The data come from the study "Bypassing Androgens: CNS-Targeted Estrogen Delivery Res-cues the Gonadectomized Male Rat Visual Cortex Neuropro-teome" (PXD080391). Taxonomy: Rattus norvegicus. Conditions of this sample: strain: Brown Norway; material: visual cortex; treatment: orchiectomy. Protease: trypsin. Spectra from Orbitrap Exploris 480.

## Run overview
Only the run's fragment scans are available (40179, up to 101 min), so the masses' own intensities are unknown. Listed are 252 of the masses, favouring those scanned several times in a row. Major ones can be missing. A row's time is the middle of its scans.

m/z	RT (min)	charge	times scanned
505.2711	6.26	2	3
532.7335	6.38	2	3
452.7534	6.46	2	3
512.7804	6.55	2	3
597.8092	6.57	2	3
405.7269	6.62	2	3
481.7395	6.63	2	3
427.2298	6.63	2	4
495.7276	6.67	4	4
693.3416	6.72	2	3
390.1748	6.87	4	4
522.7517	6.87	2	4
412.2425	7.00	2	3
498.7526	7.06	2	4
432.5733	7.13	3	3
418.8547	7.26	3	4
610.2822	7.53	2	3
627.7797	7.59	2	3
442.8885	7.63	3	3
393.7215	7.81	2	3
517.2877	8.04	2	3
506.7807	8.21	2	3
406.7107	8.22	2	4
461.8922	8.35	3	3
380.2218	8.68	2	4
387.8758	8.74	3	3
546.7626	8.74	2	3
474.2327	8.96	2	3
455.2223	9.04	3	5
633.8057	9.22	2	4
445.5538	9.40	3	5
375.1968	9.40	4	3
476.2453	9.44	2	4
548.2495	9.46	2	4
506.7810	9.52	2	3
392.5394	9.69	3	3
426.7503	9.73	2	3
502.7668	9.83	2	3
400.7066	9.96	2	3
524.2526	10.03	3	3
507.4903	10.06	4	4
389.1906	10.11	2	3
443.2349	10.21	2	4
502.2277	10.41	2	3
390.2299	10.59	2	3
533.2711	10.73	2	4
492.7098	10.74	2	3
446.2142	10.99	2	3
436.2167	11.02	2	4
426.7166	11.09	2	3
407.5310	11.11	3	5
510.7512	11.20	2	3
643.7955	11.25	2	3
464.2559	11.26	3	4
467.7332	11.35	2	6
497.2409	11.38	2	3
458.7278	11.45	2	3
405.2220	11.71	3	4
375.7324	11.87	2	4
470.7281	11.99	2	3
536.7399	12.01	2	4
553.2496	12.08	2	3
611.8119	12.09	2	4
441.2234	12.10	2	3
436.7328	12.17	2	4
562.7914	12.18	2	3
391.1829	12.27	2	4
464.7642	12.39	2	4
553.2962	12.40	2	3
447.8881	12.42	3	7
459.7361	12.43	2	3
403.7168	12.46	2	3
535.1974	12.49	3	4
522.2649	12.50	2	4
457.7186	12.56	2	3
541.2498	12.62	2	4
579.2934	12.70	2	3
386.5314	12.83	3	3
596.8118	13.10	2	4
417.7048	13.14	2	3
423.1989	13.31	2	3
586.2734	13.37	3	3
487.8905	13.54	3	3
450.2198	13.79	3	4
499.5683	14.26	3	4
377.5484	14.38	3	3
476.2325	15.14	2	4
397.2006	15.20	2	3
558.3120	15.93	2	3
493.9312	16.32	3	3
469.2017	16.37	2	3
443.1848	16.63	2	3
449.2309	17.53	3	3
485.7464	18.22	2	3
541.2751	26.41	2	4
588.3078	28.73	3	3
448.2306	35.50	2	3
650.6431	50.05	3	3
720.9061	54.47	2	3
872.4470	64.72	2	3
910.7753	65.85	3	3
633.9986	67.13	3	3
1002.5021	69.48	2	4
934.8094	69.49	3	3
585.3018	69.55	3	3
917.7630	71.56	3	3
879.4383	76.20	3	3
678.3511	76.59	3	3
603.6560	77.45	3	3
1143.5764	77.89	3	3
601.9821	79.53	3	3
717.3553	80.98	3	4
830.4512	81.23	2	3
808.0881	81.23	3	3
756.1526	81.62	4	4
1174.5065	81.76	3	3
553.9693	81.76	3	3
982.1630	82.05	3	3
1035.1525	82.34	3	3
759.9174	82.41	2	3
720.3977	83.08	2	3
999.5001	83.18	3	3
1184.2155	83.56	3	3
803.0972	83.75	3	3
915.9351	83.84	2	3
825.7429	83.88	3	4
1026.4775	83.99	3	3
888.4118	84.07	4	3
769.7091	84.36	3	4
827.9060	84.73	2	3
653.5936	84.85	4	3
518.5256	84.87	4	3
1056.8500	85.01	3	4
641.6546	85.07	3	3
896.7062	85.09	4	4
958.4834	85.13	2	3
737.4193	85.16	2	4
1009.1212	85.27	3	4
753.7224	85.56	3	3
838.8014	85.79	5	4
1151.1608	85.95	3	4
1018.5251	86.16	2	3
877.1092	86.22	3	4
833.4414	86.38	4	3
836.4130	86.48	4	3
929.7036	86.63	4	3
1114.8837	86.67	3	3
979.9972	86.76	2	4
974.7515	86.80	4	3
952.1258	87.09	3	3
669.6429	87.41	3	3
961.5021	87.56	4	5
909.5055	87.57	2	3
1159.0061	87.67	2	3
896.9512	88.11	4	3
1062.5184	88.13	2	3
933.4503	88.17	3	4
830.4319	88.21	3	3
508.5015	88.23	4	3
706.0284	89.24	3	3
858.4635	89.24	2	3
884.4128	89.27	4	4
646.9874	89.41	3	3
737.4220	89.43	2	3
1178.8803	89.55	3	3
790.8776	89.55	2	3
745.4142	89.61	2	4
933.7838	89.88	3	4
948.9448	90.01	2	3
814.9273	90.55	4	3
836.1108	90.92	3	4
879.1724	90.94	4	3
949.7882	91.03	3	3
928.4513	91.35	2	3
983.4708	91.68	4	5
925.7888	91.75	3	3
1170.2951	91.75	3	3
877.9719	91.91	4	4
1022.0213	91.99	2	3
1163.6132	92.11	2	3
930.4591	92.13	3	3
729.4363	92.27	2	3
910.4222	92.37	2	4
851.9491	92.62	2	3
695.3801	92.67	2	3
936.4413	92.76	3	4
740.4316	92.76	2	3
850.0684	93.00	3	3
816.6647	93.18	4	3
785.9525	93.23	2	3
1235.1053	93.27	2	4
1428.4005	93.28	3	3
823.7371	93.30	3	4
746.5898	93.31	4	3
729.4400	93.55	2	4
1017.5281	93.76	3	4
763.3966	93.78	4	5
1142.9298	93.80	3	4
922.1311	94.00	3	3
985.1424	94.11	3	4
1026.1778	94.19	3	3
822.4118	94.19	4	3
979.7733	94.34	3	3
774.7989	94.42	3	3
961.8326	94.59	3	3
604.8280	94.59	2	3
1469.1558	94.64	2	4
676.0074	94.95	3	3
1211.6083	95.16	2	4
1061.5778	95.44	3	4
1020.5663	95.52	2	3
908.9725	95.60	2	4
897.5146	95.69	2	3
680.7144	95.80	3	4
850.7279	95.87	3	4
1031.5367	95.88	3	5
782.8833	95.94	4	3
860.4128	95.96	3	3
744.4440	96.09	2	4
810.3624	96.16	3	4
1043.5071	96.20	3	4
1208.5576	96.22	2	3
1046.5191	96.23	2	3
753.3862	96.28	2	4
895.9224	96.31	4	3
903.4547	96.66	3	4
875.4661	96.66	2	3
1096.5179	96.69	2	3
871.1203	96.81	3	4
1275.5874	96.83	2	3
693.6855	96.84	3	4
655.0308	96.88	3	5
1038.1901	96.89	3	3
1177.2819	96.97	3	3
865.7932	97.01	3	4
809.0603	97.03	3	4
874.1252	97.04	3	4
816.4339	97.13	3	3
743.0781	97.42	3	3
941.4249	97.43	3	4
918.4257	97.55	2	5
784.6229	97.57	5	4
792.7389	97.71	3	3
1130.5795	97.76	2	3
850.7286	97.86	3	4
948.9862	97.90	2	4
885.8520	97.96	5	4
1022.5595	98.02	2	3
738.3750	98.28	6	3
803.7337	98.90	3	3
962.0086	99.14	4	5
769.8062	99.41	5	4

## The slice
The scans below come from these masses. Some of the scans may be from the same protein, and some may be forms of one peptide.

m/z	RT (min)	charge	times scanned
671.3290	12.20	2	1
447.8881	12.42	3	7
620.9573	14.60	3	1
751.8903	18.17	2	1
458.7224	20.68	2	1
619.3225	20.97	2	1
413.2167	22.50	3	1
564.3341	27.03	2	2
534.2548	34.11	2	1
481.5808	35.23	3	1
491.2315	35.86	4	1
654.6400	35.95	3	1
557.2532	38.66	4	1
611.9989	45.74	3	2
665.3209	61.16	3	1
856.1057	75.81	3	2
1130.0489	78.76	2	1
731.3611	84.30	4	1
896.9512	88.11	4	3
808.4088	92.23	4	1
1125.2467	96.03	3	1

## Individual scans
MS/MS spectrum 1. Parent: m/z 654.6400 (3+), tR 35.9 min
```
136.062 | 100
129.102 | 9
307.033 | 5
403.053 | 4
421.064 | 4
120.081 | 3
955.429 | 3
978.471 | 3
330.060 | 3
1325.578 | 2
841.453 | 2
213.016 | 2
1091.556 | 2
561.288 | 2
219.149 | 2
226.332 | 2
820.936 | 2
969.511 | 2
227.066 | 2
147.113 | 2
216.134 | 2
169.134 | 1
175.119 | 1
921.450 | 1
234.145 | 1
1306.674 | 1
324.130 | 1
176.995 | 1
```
Peak identities: 120.08 F immonium, 129.10 y1-H2O, 147.11 y1, 216.13 y2-H2O, 219.15 a2, 234.15 y2, 561.29 y5, 955.43 y8, 1325.58 y12
Best candidate: FVKDFPGSEPC[Carbamidomethyl]HPTESK
How sure: 90%
Runners-up: none close

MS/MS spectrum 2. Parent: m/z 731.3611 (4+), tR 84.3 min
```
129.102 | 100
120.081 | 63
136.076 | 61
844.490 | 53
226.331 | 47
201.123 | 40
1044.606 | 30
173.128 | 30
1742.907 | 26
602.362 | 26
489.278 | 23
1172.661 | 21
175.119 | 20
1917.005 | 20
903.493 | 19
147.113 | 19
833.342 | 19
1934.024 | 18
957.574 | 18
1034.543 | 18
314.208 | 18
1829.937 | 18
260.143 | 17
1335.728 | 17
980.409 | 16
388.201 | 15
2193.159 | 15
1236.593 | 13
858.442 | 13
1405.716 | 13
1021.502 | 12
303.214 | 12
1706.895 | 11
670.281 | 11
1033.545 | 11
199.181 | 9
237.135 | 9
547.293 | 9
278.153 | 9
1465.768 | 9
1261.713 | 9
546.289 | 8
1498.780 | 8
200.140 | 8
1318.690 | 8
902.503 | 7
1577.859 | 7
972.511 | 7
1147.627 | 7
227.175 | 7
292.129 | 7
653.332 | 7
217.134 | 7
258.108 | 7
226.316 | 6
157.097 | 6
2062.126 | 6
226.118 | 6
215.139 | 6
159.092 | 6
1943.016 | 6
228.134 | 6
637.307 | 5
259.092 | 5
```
Peak identities: 120.08 F immonium, 129.10 y1-H2O, 136.08 Y immonium, 147.11 y1, 237.14 b2, 278.15 y2, 653.33 y5, 670.28 b5, 833.34 b6, 980.41 b7, 1021.50 b17 2+, 1498.78 y13, 1742.91 y15, 1829.94 y16, 1943.02 y17
Best candidate: VHC[Carbamidomethyl]C[Carbamidomethyl]LYFISPFGHGLRPLDVEFMK
How sure: 90%
Runners-up: none close
Probable second peptide in the scan: MKQVEELYQSLLELGEKR [z=3] - 175.12 y1, 260.14 b2, 303.21 y2, 388.20 b3, 489.28 y4, 602.36 y5, 844.49 y7, 858.44 b7, 957.57 y8, 1044.61 y9, 1172.66 y10, 1236.59 b10, 1335.73 y11, 1577.86 y13, 1706.90 y14, 1934.02 y16, 2062.13 y17

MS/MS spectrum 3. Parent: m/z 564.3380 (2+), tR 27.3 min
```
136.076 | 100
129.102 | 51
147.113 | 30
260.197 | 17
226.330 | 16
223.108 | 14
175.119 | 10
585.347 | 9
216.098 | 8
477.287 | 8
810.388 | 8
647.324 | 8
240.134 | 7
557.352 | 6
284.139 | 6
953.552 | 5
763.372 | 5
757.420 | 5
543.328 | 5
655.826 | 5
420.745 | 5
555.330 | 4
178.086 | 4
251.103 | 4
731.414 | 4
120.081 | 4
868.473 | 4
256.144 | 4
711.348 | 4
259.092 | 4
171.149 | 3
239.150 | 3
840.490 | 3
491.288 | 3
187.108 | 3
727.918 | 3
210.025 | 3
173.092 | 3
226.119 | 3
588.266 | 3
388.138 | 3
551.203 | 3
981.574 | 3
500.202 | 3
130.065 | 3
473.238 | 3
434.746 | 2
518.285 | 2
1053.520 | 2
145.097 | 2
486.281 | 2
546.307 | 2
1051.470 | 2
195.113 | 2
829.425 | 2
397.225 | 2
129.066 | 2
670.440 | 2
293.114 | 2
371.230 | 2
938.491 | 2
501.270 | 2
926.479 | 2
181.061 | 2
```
Peak identities: 129.10 y1-H2O, 147.11 y1, 260.20 y2, 284.14 b3-NH3, 397.23 PWL internal, 434.75 b8 2+, 477.29 y9-H2O 2+, 486.28 b5, 491.29 b9 2+, 543.33 y4, 555.33 prec-H2O 2+, 557.35 a6, 585.35 b6, 840.49 a8, 868.47 b8, 953.55 y9-H2O, 981.57 b9
Best candidate: RGSGKVPWLK
How sure: 90%
Runners-up: none close

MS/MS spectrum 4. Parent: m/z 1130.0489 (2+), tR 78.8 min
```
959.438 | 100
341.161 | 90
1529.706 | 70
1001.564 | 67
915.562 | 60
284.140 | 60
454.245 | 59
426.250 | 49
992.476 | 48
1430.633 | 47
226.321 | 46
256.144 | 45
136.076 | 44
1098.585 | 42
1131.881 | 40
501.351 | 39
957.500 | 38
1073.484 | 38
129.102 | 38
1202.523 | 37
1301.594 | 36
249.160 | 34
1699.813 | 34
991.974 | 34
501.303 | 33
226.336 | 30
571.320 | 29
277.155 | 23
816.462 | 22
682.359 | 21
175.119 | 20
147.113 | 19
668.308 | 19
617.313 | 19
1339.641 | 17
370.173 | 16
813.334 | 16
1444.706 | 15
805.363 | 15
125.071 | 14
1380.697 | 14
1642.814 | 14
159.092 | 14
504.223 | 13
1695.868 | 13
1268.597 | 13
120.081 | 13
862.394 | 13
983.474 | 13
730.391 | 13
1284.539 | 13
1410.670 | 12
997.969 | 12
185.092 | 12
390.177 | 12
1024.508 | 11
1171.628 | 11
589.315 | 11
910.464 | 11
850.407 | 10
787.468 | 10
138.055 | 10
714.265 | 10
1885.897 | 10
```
Peak identities: 120.08 F immonium, 129.10 y1-H2O, 136.08 Y immonium, 147.11 y1, 159.09 W immonium, 249.16 a2, 277.16 b2, 341.16 PWG internal, 454.25 PWGI internal, 504.22 YPWG internal, 589.32 a5, 617.31 b5, 668.31 y5, 682.36 PWGIVE internal, 714.27 PGHC[Carbamidomethyl]DF internal, 730.39 b6, 805.36 y6, 850.41 y15 2+, 862.39 y7, 959.44 y8, 983.47 y17-NH3 2+, 991.97 y17 2+, 992.48 y17 2+ isotope, 1073.48 y9, 1202.52 y10, 1301.59 y11, 1380.70 b12-NH3, 1430.63 y12, 1529.71 y13, 1699.81 y15, 1885.90 y16
Best candidate: LYPWGIVEVENPGHC[Carbamidomethyl]DFVK
How sure: 99%
Runners-up: none close

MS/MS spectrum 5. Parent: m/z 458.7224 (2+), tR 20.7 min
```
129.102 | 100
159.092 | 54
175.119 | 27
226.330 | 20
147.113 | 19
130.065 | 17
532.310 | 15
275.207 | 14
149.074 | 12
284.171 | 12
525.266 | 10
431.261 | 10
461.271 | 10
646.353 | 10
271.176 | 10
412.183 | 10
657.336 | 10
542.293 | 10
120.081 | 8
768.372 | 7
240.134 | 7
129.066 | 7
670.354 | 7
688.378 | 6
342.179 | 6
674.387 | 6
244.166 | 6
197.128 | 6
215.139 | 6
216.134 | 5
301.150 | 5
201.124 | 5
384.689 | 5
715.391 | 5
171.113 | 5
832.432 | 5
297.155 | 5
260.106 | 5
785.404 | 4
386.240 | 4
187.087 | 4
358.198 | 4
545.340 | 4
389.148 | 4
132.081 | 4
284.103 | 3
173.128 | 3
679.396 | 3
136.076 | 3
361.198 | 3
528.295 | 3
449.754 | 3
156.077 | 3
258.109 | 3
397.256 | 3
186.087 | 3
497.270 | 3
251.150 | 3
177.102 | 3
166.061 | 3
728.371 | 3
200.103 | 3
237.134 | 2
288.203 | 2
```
Peak identities: 129.10 y1-H2O, 147.11 y1, 260.11 b2, 284.17 y2, 384.69 y6-NH3 2+, 389.15 b3, 397.26 y3, 528.30 y4, 657.34 y5, 768.37 y6-NH3, 785.40 y6
Best candidate: MQEMLHK
How sure: 90%
Runners-up: none close
Probable second peptide in the scan: KGDLQWNAGEKK [z=3] - 275.21 y2, 301.15 b3, 461.27 y4, 532.31 y5, 542.29 b5, 646.35 y6, 728.37 b6, 832.43 y7

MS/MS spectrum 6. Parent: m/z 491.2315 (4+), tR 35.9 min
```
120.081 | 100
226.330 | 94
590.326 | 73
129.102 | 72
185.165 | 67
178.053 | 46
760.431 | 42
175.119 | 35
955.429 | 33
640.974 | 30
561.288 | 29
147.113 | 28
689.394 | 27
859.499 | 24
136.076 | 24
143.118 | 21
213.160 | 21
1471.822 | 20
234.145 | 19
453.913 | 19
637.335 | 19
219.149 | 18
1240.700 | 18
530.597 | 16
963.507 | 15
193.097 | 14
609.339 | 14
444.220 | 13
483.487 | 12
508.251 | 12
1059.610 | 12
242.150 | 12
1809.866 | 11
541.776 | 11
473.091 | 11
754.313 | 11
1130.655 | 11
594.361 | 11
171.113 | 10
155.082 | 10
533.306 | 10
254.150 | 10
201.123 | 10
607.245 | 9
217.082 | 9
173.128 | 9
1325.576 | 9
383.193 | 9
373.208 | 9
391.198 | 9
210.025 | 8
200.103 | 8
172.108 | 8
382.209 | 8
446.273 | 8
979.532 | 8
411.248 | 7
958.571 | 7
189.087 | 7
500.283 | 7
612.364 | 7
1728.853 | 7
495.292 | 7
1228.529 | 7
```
Same neutral mass as scan 1, in a different charge state and at about the same time. The peaks in common include scan 1's y1, y2, y5, y8 and y12.
Peak identities: 120.08 F immonium, 129.10 y1-H2O, 147.11 y1, 219.15 a2, 234.15 y2, 391.20 KDF internal, 561.29 y5, 609.34 a5, 637.34 b5, 955.43 y8, 1228.53 y11, 1325.58 y12
Best candidate: FVKDFPGSEPC[Carbamidomethyl]HPTESK
How sure: 90%
Runners-up: none close
Probable second peptide in the scan: VLQATVVAVGSGGKGK [z=3] - 213.16 b2, 446.27 y5, 533.31 y6, 590.33 y7, 689.39 y8, 760.43 y9, 859.50 y10, 958.57 y11, 1059.61 y12, 1130.66 y13

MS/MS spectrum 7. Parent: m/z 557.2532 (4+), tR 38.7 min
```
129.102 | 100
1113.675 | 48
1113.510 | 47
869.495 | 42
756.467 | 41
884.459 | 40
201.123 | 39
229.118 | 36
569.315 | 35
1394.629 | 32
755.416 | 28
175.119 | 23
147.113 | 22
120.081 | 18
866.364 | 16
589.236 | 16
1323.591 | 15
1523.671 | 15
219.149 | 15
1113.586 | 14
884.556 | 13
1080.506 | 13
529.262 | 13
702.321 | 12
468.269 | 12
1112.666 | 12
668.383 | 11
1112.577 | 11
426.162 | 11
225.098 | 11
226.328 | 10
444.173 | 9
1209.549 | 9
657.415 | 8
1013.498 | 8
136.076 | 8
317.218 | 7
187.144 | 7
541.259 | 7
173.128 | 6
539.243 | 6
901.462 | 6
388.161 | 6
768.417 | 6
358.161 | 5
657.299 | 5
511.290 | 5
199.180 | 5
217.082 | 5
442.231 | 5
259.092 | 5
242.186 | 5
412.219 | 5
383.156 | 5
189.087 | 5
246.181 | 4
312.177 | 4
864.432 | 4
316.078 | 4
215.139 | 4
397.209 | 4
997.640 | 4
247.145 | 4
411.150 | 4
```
Peak identities: 120.08 F immonium, 136.08 Y immonium, 175.12 y1, 225.10 b2, 388.16 b3, 589.24 b5, 702.32 b6, 864.43 y6, 1080.51 y8, 1209.55 y9, 1323.59 y10, 1394.63 y11, 1523.67 y12
Best candidate: SHYSNIEANESEEERQFR selected as M+1
How sure: 99%
Runners-up: none close

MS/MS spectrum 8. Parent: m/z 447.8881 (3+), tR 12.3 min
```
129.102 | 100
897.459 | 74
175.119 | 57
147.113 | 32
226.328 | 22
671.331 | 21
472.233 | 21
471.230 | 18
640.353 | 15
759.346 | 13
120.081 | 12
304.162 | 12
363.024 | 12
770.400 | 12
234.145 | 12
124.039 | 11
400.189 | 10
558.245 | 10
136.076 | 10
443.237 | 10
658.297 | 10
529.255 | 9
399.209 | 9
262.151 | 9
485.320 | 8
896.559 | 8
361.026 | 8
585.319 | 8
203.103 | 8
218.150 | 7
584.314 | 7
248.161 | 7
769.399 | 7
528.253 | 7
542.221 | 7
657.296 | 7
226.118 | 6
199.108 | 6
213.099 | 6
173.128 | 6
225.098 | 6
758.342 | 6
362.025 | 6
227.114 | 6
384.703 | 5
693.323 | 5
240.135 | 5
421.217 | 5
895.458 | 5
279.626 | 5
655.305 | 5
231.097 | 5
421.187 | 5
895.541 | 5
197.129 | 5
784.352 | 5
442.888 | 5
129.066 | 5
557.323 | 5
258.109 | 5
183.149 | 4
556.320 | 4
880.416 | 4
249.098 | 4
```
Peak identities: 175.12 y1, 227.11 b4-H2O 2+, 262.15 y2, 399.21 y3, 400.19 b3, 443.24 a4, 471.23 b4, 528.25 y4, 556.32 a5, 584.31 b5, 657.30 y5, 671.33 prec 2+, 758.34 y6
Best candidate: RDQALTEEHSR
How sure: 99%
Runners-up: none close

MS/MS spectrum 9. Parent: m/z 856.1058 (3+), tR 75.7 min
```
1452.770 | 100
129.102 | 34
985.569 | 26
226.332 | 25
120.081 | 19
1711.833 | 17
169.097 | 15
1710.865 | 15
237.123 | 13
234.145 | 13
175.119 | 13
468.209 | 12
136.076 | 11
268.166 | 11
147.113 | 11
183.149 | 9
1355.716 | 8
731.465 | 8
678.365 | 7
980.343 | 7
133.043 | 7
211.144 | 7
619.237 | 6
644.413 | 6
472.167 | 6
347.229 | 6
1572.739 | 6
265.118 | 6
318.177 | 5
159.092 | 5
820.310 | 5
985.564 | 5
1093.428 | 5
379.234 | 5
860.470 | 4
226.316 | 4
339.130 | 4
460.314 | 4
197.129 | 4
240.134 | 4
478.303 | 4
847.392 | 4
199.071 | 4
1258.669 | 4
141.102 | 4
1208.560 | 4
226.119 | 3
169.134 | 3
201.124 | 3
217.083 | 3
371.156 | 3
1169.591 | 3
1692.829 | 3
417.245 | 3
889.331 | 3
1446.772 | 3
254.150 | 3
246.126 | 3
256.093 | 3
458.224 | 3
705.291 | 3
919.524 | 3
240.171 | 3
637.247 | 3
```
Peak identities: 120.08 F immonium, 175.12 y1, 199.07 b2-H2O, 217.08 b2, 256.09 b3-H2O, 268.17 PAV internal, 371.16 PGTD internal, 379.23 PIPA internal, 468.21 PPGTD internal, 472.17 b5-H2O, 478.30 PIPAV internal, 619.24 b6-H2O, 637.25 b6, 678.37 y12 2+, 847.39 b8, 860.47 y16 2+, 985.57 y8, 1258.67 y11, 1355.72 y12, 1452.77 y13
Best candidate: ESGTDFPIPAVPPGTDPETEKLIR
How sure: 90%
Runners-up: none close

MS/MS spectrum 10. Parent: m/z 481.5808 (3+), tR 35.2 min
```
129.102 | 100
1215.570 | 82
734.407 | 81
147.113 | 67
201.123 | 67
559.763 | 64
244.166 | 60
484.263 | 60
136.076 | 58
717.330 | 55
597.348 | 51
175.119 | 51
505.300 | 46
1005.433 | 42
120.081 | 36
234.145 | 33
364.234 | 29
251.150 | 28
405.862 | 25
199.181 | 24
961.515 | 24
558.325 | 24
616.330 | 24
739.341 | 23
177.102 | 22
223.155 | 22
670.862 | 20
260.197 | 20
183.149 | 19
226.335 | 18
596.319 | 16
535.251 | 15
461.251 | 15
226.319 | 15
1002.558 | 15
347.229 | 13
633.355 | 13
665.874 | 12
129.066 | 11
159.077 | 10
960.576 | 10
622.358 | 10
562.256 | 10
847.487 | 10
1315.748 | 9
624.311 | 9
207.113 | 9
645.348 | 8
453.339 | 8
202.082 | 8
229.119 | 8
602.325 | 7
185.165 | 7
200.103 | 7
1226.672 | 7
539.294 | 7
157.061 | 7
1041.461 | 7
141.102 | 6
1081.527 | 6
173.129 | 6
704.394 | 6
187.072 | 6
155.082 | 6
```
Peak identities: 120.08 F immonium, 129.10 y1-H2O, 136.08 Y immonium, 147.11 y1, 177.10 a2, 234.15 y2, 347.23 y3, 461.25 b5, 505.30 y5, 596.32 a6, 616.33 y6-NH3, 624.31 b6, 633.36 y6, 704.39 y7, 739.34 b7
Best candidate: GFKGAYDAQGTLSK
How sure: 99%
Runners-up: none close

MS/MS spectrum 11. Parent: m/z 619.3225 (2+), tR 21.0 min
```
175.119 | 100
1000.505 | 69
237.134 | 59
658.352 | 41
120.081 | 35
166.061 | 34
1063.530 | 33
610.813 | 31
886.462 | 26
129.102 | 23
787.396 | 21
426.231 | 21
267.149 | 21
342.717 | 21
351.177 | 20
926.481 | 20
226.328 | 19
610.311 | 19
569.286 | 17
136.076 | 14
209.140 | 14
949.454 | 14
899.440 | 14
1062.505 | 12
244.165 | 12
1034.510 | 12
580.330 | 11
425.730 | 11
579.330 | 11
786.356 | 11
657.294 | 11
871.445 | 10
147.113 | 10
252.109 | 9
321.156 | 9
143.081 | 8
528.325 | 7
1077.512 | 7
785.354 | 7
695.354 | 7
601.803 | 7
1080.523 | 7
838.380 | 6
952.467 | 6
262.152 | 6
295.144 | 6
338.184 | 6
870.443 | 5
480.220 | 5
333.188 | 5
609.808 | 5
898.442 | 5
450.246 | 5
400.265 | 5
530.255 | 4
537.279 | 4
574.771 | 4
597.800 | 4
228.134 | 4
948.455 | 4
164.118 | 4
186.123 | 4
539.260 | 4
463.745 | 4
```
Peak identities: 175.12 y1, 209.14 a2, 237.13 b2, 252.11 HN internal, 333.19 y3, 351.18 b3, 450.25 b4, 480.22 HNVE internal, 569.29 y10 2+, 609.81 prec-H2O 2+, 610.31 prec-NH3 2+, 610.81 prec-NH3 2+ isotope, 658.35 y6, 787.40 y7, 886.46 y8, 1000.51 y9
Best candidate: VHNVEPVESAR selected as M+1
How sure: 90%
Runners-up: none close
Probable second peptide in the scan: FFSGDRGAPKR [z=2] - 295.14 b2, 400.27 y3, 528.33 y5, 838.38 b8, 1063.53 b10

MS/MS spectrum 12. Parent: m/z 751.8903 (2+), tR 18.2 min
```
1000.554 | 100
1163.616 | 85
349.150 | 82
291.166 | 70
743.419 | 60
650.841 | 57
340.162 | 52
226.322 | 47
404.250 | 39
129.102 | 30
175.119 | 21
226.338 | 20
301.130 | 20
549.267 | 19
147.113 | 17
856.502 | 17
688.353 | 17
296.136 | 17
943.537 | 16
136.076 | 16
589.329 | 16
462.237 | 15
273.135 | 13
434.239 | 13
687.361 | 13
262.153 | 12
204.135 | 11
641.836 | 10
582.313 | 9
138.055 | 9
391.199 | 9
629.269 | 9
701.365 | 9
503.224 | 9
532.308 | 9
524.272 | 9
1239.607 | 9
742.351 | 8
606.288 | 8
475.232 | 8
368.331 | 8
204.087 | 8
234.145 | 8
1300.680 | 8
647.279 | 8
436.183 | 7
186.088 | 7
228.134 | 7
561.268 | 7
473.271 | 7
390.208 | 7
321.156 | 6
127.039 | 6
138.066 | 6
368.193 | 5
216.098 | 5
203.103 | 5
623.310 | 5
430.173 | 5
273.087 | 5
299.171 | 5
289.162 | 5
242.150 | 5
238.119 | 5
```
Peak identities: 136.08 Y immonium, 175.12 y1, 203.10 b2, 216.10 SQ internal, 273.14 HY-CO internal, 301.13 HY internal, 340.16 b3, 390.21 y3, 475.23 a4, 503.22 b4, 582.31 y10 2+, 629.27 b6-H2O, 641.84 y11-H2O 2+, 647.28 b6, 650.84 y11 2+, 701.37 y12 2+, 742.35 b7-H2O, 743.42 y6, 856.50 y7, 943.54 y8, 1000.55 y9, 1163.62 y10, 1300.68 y11
Best candidate: TTHYGSLPQKSQR
How sure: 99%
Runners-up: none close

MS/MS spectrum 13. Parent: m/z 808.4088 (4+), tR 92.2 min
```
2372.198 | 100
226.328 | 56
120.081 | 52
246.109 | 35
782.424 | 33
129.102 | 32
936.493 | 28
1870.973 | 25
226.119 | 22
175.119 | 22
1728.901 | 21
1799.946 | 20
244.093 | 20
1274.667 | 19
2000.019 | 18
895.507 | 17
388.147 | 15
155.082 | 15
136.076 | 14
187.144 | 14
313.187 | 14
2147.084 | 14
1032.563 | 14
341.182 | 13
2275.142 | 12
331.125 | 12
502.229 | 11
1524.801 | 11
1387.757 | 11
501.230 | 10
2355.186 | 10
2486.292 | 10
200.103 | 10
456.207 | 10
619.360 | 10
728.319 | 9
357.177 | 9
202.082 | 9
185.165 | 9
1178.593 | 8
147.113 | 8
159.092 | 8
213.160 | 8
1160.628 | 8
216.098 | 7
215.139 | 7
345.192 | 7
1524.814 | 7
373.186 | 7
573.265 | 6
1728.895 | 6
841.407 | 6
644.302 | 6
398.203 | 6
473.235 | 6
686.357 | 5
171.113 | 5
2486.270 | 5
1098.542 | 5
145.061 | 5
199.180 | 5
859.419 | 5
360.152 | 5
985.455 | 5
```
Peak identities: 120.08 F immonium, 136.08 Y immonium, 145.06 b2, 155.08 PG internal, 171.11 IG internal, 175.12 y1, 187.14 TI-CO internal, 200.10 AAG internal, 202.08 SN internal, 215.14 TI internal, 216.10 NE-CO internal, 226.12 PGA internal, 244.09 NE internal, 246.11 b3, 331.13 SNE internal, 341.18 b4-H2O, 357.18 NEL internal, 373.19 PGAF internal, 388.15 GSNE internal, 398.20 b5-H2O, 502.23 PGAFE internal, 573.27 PGAFEA internal, 619.36 y5, 728.32 b8-H2O, 782.42 y6, 841.41 b9-H2O, 859.42 b9, 895.51 y7, 1032.56 y8, 1160.63 y9, 1274.67 y10, 1387.76 y11, 1524.81 y12, 1728.90 y14, 1799.95 y15, 1870.97 y16, 2000.02 y17, 2147.08 y18, 2275.14 y20, 2355.19 y21-NH3, 2372.20 y21
Best candidate: SGTIGSNELPGAFEAAGFHLNQHIYSMIIR
How sure: 99%
Runners-up: none close

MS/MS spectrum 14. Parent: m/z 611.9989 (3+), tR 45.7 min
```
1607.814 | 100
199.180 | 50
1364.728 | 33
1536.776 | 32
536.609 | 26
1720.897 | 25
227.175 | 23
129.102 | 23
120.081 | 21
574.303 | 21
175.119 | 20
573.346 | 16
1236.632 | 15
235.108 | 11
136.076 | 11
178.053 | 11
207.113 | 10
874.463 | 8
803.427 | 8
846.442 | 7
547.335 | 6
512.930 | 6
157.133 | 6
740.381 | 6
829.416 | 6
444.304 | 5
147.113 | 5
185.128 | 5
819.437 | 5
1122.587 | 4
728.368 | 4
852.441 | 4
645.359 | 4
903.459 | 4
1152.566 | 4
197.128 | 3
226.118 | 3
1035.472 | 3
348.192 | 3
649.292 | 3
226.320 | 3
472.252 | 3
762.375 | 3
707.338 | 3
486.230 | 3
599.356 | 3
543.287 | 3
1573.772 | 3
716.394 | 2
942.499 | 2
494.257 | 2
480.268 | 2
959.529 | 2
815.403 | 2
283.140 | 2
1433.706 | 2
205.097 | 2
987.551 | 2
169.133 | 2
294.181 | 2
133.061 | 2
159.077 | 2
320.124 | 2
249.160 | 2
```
Peak identities: 136.08 Y immonium, 157.13 LA-CO internal, 159.08 TG internal, 175.12 y1, 185.13 LA internal, 199.18 a2, 227.18 b2, 348.19 b7-NH3 2+, 444.30 y3, 480.27 y8 2+, 512.93 y13 3+, 536.61 y14 3+, 573.35 y4, 574.30 y15 3+, 728.37 y6-NH3, 740.38 y12 2+, 829.42 y7-NH3, 846.44 y7, 852.44 y15-NH3 2+, 942.50 y8-NH3, 959.53 y8, 1122.59 y9, 1236.63 y10, 1364.73 y11, 1536.78 y13, 1607.81 y14, 1720.90 y15
Best candidate: ILAGDKNYITGDELRR
How sure: 99%
Runners-up: none close
Probable second peptide in the scan: AYIASAGADALAK [z=2] - 147.11 y1, 235.11 b2, 645.36 y7, 716.39 y8, 803.43 y9, 874.46 y10, 987.55 y11

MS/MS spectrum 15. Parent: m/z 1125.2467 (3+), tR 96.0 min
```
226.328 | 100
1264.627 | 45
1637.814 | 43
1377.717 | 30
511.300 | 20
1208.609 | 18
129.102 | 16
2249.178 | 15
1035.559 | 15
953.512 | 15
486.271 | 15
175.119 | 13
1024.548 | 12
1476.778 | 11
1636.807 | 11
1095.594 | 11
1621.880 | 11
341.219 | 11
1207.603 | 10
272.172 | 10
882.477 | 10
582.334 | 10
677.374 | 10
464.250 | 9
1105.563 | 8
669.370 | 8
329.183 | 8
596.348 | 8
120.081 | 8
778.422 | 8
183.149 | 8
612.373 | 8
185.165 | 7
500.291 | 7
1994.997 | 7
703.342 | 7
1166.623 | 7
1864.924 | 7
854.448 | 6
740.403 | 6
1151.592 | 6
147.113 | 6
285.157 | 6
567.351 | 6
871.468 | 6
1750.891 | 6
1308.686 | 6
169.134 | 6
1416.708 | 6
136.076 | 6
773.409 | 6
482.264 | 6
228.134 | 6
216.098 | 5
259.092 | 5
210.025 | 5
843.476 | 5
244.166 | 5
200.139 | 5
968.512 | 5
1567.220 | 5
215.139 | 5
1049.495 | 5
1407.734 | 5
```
Peak identities: 120.08 F immonium, 175.12 y1, 272.17 y2, 285.16 AAAA internal, 486.27 b5, 511.30 y5, 582.33 y6, 669.37 y7, 740.40 y8, 882.48 y10, 953.51 y11, 1024.55 y12, 1095.59 y13, 1151.59 b12, 1166.62 y14, 1308.69 y16, 1995.00 b23
Best candidate: FAAPVPGAQQPSASASTAAAAAAAAAAAAAAAASAPAAPR
How sure: 90%
Runners-up: none close
Probable second peptide in the scan: LGITNLC[Carbamidomethyl]VIGGDGSLTGANLFR [z=2] - 612.37 b6, 677.37 y6, 778.42 y7, 871.47 b8, 1035.56 y10, 1207.60 y12, 1264.63 y13, 1377.72 y14, 1476.78 y15, 1636.81 y16

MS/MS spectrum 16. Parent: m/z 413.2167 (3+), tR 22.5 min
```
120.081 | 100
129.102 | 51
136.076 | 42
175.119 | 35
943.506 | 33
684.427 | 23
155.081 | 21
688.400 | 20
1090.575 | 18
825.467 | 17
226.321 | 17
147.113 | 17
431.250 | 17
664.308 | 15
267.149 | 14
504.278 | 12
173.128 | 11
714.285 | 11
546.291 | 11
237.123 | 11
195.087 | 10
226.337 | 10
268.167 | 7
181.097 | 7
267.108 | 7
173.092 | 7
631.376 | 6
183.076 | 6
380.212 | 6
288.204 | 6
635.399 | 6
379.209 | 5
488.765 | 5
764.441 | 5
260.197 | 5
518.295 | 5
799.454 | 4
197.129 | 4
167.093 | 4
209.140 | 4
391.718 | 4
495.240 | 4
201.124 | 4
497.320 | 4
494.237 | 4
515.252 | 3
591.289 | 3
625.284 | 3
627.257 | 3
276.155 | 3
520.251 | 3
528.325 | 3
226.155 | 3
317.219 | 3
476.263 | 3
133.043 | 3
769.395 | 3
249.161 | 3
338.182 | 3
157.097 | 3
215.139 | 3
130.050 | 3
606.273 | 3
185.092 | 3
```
Peak identities: 120.08 F immonium, 175.12 y1, 267.15 a2, 391.72 y7-NH3 2+, 528.33 y5, 684.43 y6, 799.45 y7, 943.51 y9, 1090.58 y10
Best candidate: FFSGDRGAPKR
How sure: 90%
Runners-up: none close

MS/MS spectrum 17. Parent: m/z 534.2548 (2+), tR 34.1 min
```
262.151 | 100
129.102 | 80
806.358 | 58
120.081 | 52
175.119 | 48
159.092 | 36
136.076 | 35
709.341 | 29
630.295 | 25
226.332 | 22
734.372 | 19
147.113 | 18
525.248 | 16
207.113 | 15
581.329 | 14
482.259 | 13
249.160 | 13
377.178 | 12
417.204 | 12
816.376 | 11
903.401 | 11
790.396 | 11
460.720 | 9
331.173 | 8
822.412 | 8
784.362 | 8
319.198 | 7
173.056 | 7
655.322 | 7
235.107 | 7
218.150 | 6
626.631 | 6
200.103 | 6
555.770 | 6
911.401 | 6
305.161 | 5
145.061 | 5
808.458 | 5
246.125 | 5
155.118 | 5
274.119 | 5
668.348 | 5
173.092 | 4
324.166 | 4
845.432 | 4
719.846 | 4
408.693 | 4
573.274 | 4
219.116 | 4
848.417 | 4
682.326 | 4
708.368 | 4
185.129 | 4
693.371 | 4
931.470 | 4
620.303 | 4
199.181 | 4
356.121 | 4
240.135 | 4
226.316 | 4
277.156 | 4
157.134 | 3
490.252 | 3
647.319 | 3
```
Peak identities: 120.08 F immonium, 159.09 W immonium, 175.12 y1, 207.11 a2, 235.11 b2, 246.13 SW-CO internal, 262.15 y2, 274.12 SW internal, 324.17 y6 2+, 377.18 y3, 408.69 y7-NH3 2+, 417.20 y7 2+, 460.72 y8 2+, 525.25 prec-H2O 2+, 573.27 y5-NH3, 630.30 y6-NH3, 647.32 y6, 806.36 b7, 816.38 y7-NH3, 903.40 y8-NH3
Best candidate: FSWGGRDSR
How sure: 98%
Runners-up: none close

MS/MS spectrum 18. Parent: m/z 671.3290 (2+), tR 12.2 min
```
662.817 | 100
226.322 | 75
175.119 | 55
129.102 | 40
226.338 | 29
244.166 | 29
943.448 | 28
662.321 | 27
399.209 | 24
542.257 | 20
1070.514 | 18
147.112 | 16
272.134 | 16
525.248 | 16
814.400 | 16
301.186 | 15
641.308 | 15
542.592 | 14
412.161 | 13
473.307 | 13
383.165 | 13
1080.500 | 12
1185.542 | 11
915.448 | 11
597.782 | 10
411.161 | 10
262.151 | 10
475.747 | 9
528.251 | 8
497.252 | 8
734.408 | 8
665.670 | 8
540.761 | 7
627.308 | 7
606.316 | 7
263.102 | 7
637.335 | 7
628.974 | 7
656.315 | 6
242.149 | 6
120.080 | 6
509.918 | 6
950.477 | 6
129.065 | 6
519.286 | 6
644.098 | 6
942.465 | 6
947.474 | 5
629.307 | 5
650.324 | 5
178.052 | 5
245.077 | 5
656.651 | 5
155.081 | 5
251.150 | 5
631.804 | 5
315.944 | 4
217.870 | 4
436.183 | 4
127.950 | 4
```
The same neutral mass as scan 8, at another charge and at about the same time. The peaks in common include that scan's y1, y2, y3 and y4.
Peak identities: 175.12 y1, 262.15 y2, 272.13 b2, 383.17 b3-NH3, 399.21 y3, 528.25 y4, 540.76 b9 2+, 662.32 prec-H2O 2+, 662.82 prec-NH3 2+, 814.40 b7, 915.45 a8, 942.47 y8, 943.45 b8, 1070.51 y9, 1080.50 b9, 1185.54 y10
Best candidate: RDQALTEEHSR
How sure: 99%
Runners-up: none close

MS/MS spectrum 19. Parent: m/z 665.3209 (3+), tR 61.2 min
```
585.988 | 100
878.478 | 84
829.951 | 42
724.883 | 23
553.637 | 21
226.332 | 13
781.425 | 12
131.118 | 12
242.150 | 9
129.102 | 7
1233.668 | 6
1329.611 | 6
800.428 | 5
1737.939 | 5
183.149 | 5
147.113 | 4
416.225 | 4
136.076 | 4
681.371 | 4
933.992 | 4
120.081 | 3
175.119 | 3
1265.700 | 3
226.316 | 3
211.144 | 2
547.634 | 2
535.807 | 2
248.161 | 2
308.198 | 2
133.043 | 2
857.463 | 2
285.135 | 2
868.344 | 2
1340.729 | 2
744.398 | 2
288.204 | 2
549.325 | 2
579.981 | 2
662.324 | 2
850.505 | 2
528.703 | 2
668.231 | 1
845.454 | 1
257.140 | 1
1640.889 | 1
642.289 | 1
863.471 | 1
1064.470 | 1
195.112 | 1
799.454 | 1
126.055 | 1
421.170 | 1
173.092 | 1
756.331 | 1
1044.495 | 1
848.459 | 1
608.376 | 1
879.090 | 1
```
Peak identities: 120.08 F immonium, 129.10 y1-H2O, 147.11 y1, 257.14 a2, 285.14 b2, 528.70 b9-NH3 2+, 608.38 y5, 642.29 b5, 756.33 b6, 850.51 y7
Best candidate: HFLEDNSDDAELSKFVK
How sure: 90%
Runners-up: none close

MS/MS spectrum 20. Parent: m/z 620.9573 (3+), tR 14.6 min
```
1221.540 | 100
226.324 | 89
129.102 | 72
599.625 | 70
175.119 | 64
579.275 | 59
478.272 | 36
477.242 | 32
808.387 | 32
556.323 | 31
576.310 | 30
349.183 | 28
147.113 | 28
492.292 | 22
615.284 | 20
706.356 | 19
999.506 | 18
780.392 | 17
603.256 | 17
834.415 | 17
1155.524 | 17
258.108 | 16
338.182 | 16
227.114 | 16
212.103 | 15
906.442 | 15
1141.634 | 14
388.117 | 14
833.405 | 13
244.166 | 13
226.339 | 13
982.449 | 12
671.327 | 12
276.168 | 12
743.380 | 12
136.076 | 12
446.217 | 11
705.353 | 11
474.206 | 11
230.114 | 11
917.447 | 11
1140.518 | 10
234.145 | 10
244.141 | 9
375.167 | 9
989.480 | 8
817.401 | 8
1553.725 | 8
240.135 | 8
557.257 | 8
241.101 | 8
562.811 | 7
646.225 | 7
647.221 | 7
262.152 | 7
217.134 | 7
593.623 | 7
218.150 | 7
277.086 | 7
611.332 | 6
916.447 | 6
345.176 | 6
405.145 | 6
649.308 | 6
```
Peak identities: 136.08 Y immonium, 175.12 y1, 227.11 b2-NH3, 244.14 b2, 276.17 y2, 599.63 prec-CH4SO 3+, 615.28 y5, 671.33 b6, 743.38 y6, 780.39 a7, 808.39 b7, 906.44 y7, 989.48 y8-CH4SO, 1553.73 y13-CH4SO
Best candidate: SRPGLC[Carbamidomethyl]HM[Oxidation]YKDSHTR
How sure: 99%
Runners-up: none close

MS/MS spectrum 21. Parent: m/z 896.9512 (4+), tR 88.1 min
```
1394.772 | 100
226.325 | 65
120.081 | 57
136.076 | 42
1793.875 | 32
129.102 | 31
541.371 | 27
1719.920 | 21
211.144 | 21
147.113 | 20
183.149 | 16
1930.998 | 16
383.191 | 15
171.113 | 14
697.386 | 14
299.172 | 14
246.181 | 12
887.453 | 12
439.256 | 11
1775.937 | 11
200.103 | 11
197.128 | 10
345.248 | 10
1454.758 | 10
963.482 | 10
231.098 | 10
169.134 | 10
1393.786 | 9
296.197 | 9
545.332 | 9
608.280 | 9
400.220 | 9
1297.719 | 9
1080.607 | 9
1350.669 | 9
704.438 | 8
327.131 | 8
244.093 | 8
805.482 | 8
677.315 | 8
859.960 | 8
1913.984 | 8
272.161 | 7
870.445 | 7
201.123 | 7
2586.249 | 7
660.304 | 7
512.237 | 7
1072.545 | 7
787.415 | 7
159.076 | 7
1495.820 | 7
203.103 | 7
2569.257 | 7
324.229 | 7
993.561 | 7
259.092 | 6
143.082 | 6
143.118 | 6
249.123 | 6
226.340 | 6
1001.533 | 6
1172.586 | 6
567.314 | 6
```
Peak identities: no assignments
Best candidate: no reliable match

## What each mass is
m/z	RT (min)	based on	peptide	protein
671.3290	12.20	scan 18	RDQALTEEHSR	Actn1
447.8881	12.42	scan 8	RDQALTEEHSR	Actn1
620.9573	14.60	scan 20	SRPGLC[Carbamidomethyl]HM[Oxidation]YKDSHTR	Mbp
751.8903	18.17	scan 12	TTHYGSLPQKSQR	Mbp
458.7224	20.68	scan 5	MQEMLHK	Septin4
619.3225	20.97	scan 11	VHNVEPVESAR selected as M+1	-
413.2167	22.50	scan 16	FFSGDRGAPKR	Mbp
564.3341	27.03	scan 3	RGSGKVPWLK	Mbp
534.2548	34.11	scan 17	FSWGGRDSR	a variant or close relative of Mbp
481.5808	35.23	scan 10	GFKGAYDAQGTLSK	Mbp
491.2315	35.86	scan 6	FVKDFPGSEPC[Carbamidomethyl]HPTESK	Septin4
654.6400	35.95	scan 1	FVKDFPGSEPC[Carbamidomethyl]HPTESK	Septin4
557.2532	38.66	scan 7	SHYSNIEANESEEERQFR selected as M+1	Capns1
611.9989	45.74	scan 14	ILAGDKNYITGDELRR	Actn1
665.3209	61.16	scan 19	HFLEDNSDDAELSKFVK	Septin4
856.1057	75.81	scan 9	ESGTDFPIPAVPPGTDPETEKLIR	Septin4
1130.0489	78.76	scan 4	LYPWGIVEVENPGHC[Carbamidomethyl]DFVK	Septin4
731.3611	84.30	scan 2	VHC[Carbamidomethyl]C[Carbamidomethyl]LYFISPFGHGLRPLDVEFMK	Septin4
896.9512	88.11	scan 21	unknown	-
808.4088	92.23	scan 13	SGTIGSNELPGAFEAAGFHLNQHIYSMIIR	Capns1
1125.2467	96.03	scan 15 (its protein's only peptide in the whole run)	FAAPVPGAQQPSASASTAAAAAAAAAAAAAAAASAPAAPR	Znrf2 (rests on one peptide)

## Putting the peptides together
- Scans 1, 2, 4, 5, 6, 9 and 19: 6 peptides of Septin-4 (Septin4, A0A096MJN4). These scans cover residues 4-34, 234-257, 345-363, 412-435 and 444-450 of its 459 residues.
- Scans 3, 10, 12, 16, 17 and 20: 6 peptides of Myelin basic protein (Mbp, P02688) or of its close relatives.
- Scans 7 and 13: 2 peptides of Calpain small subunit 1 (Capns1, Q64537). These scans cover residues 87-104 and 188-217 of its 270 residues.
- Scans 8, 14 and 18: 2 peptides of Alpha-actinin-1 (Actn1, Q9Z1P2). These scans cover residues 614-624 and 835-850 of its 892 residues.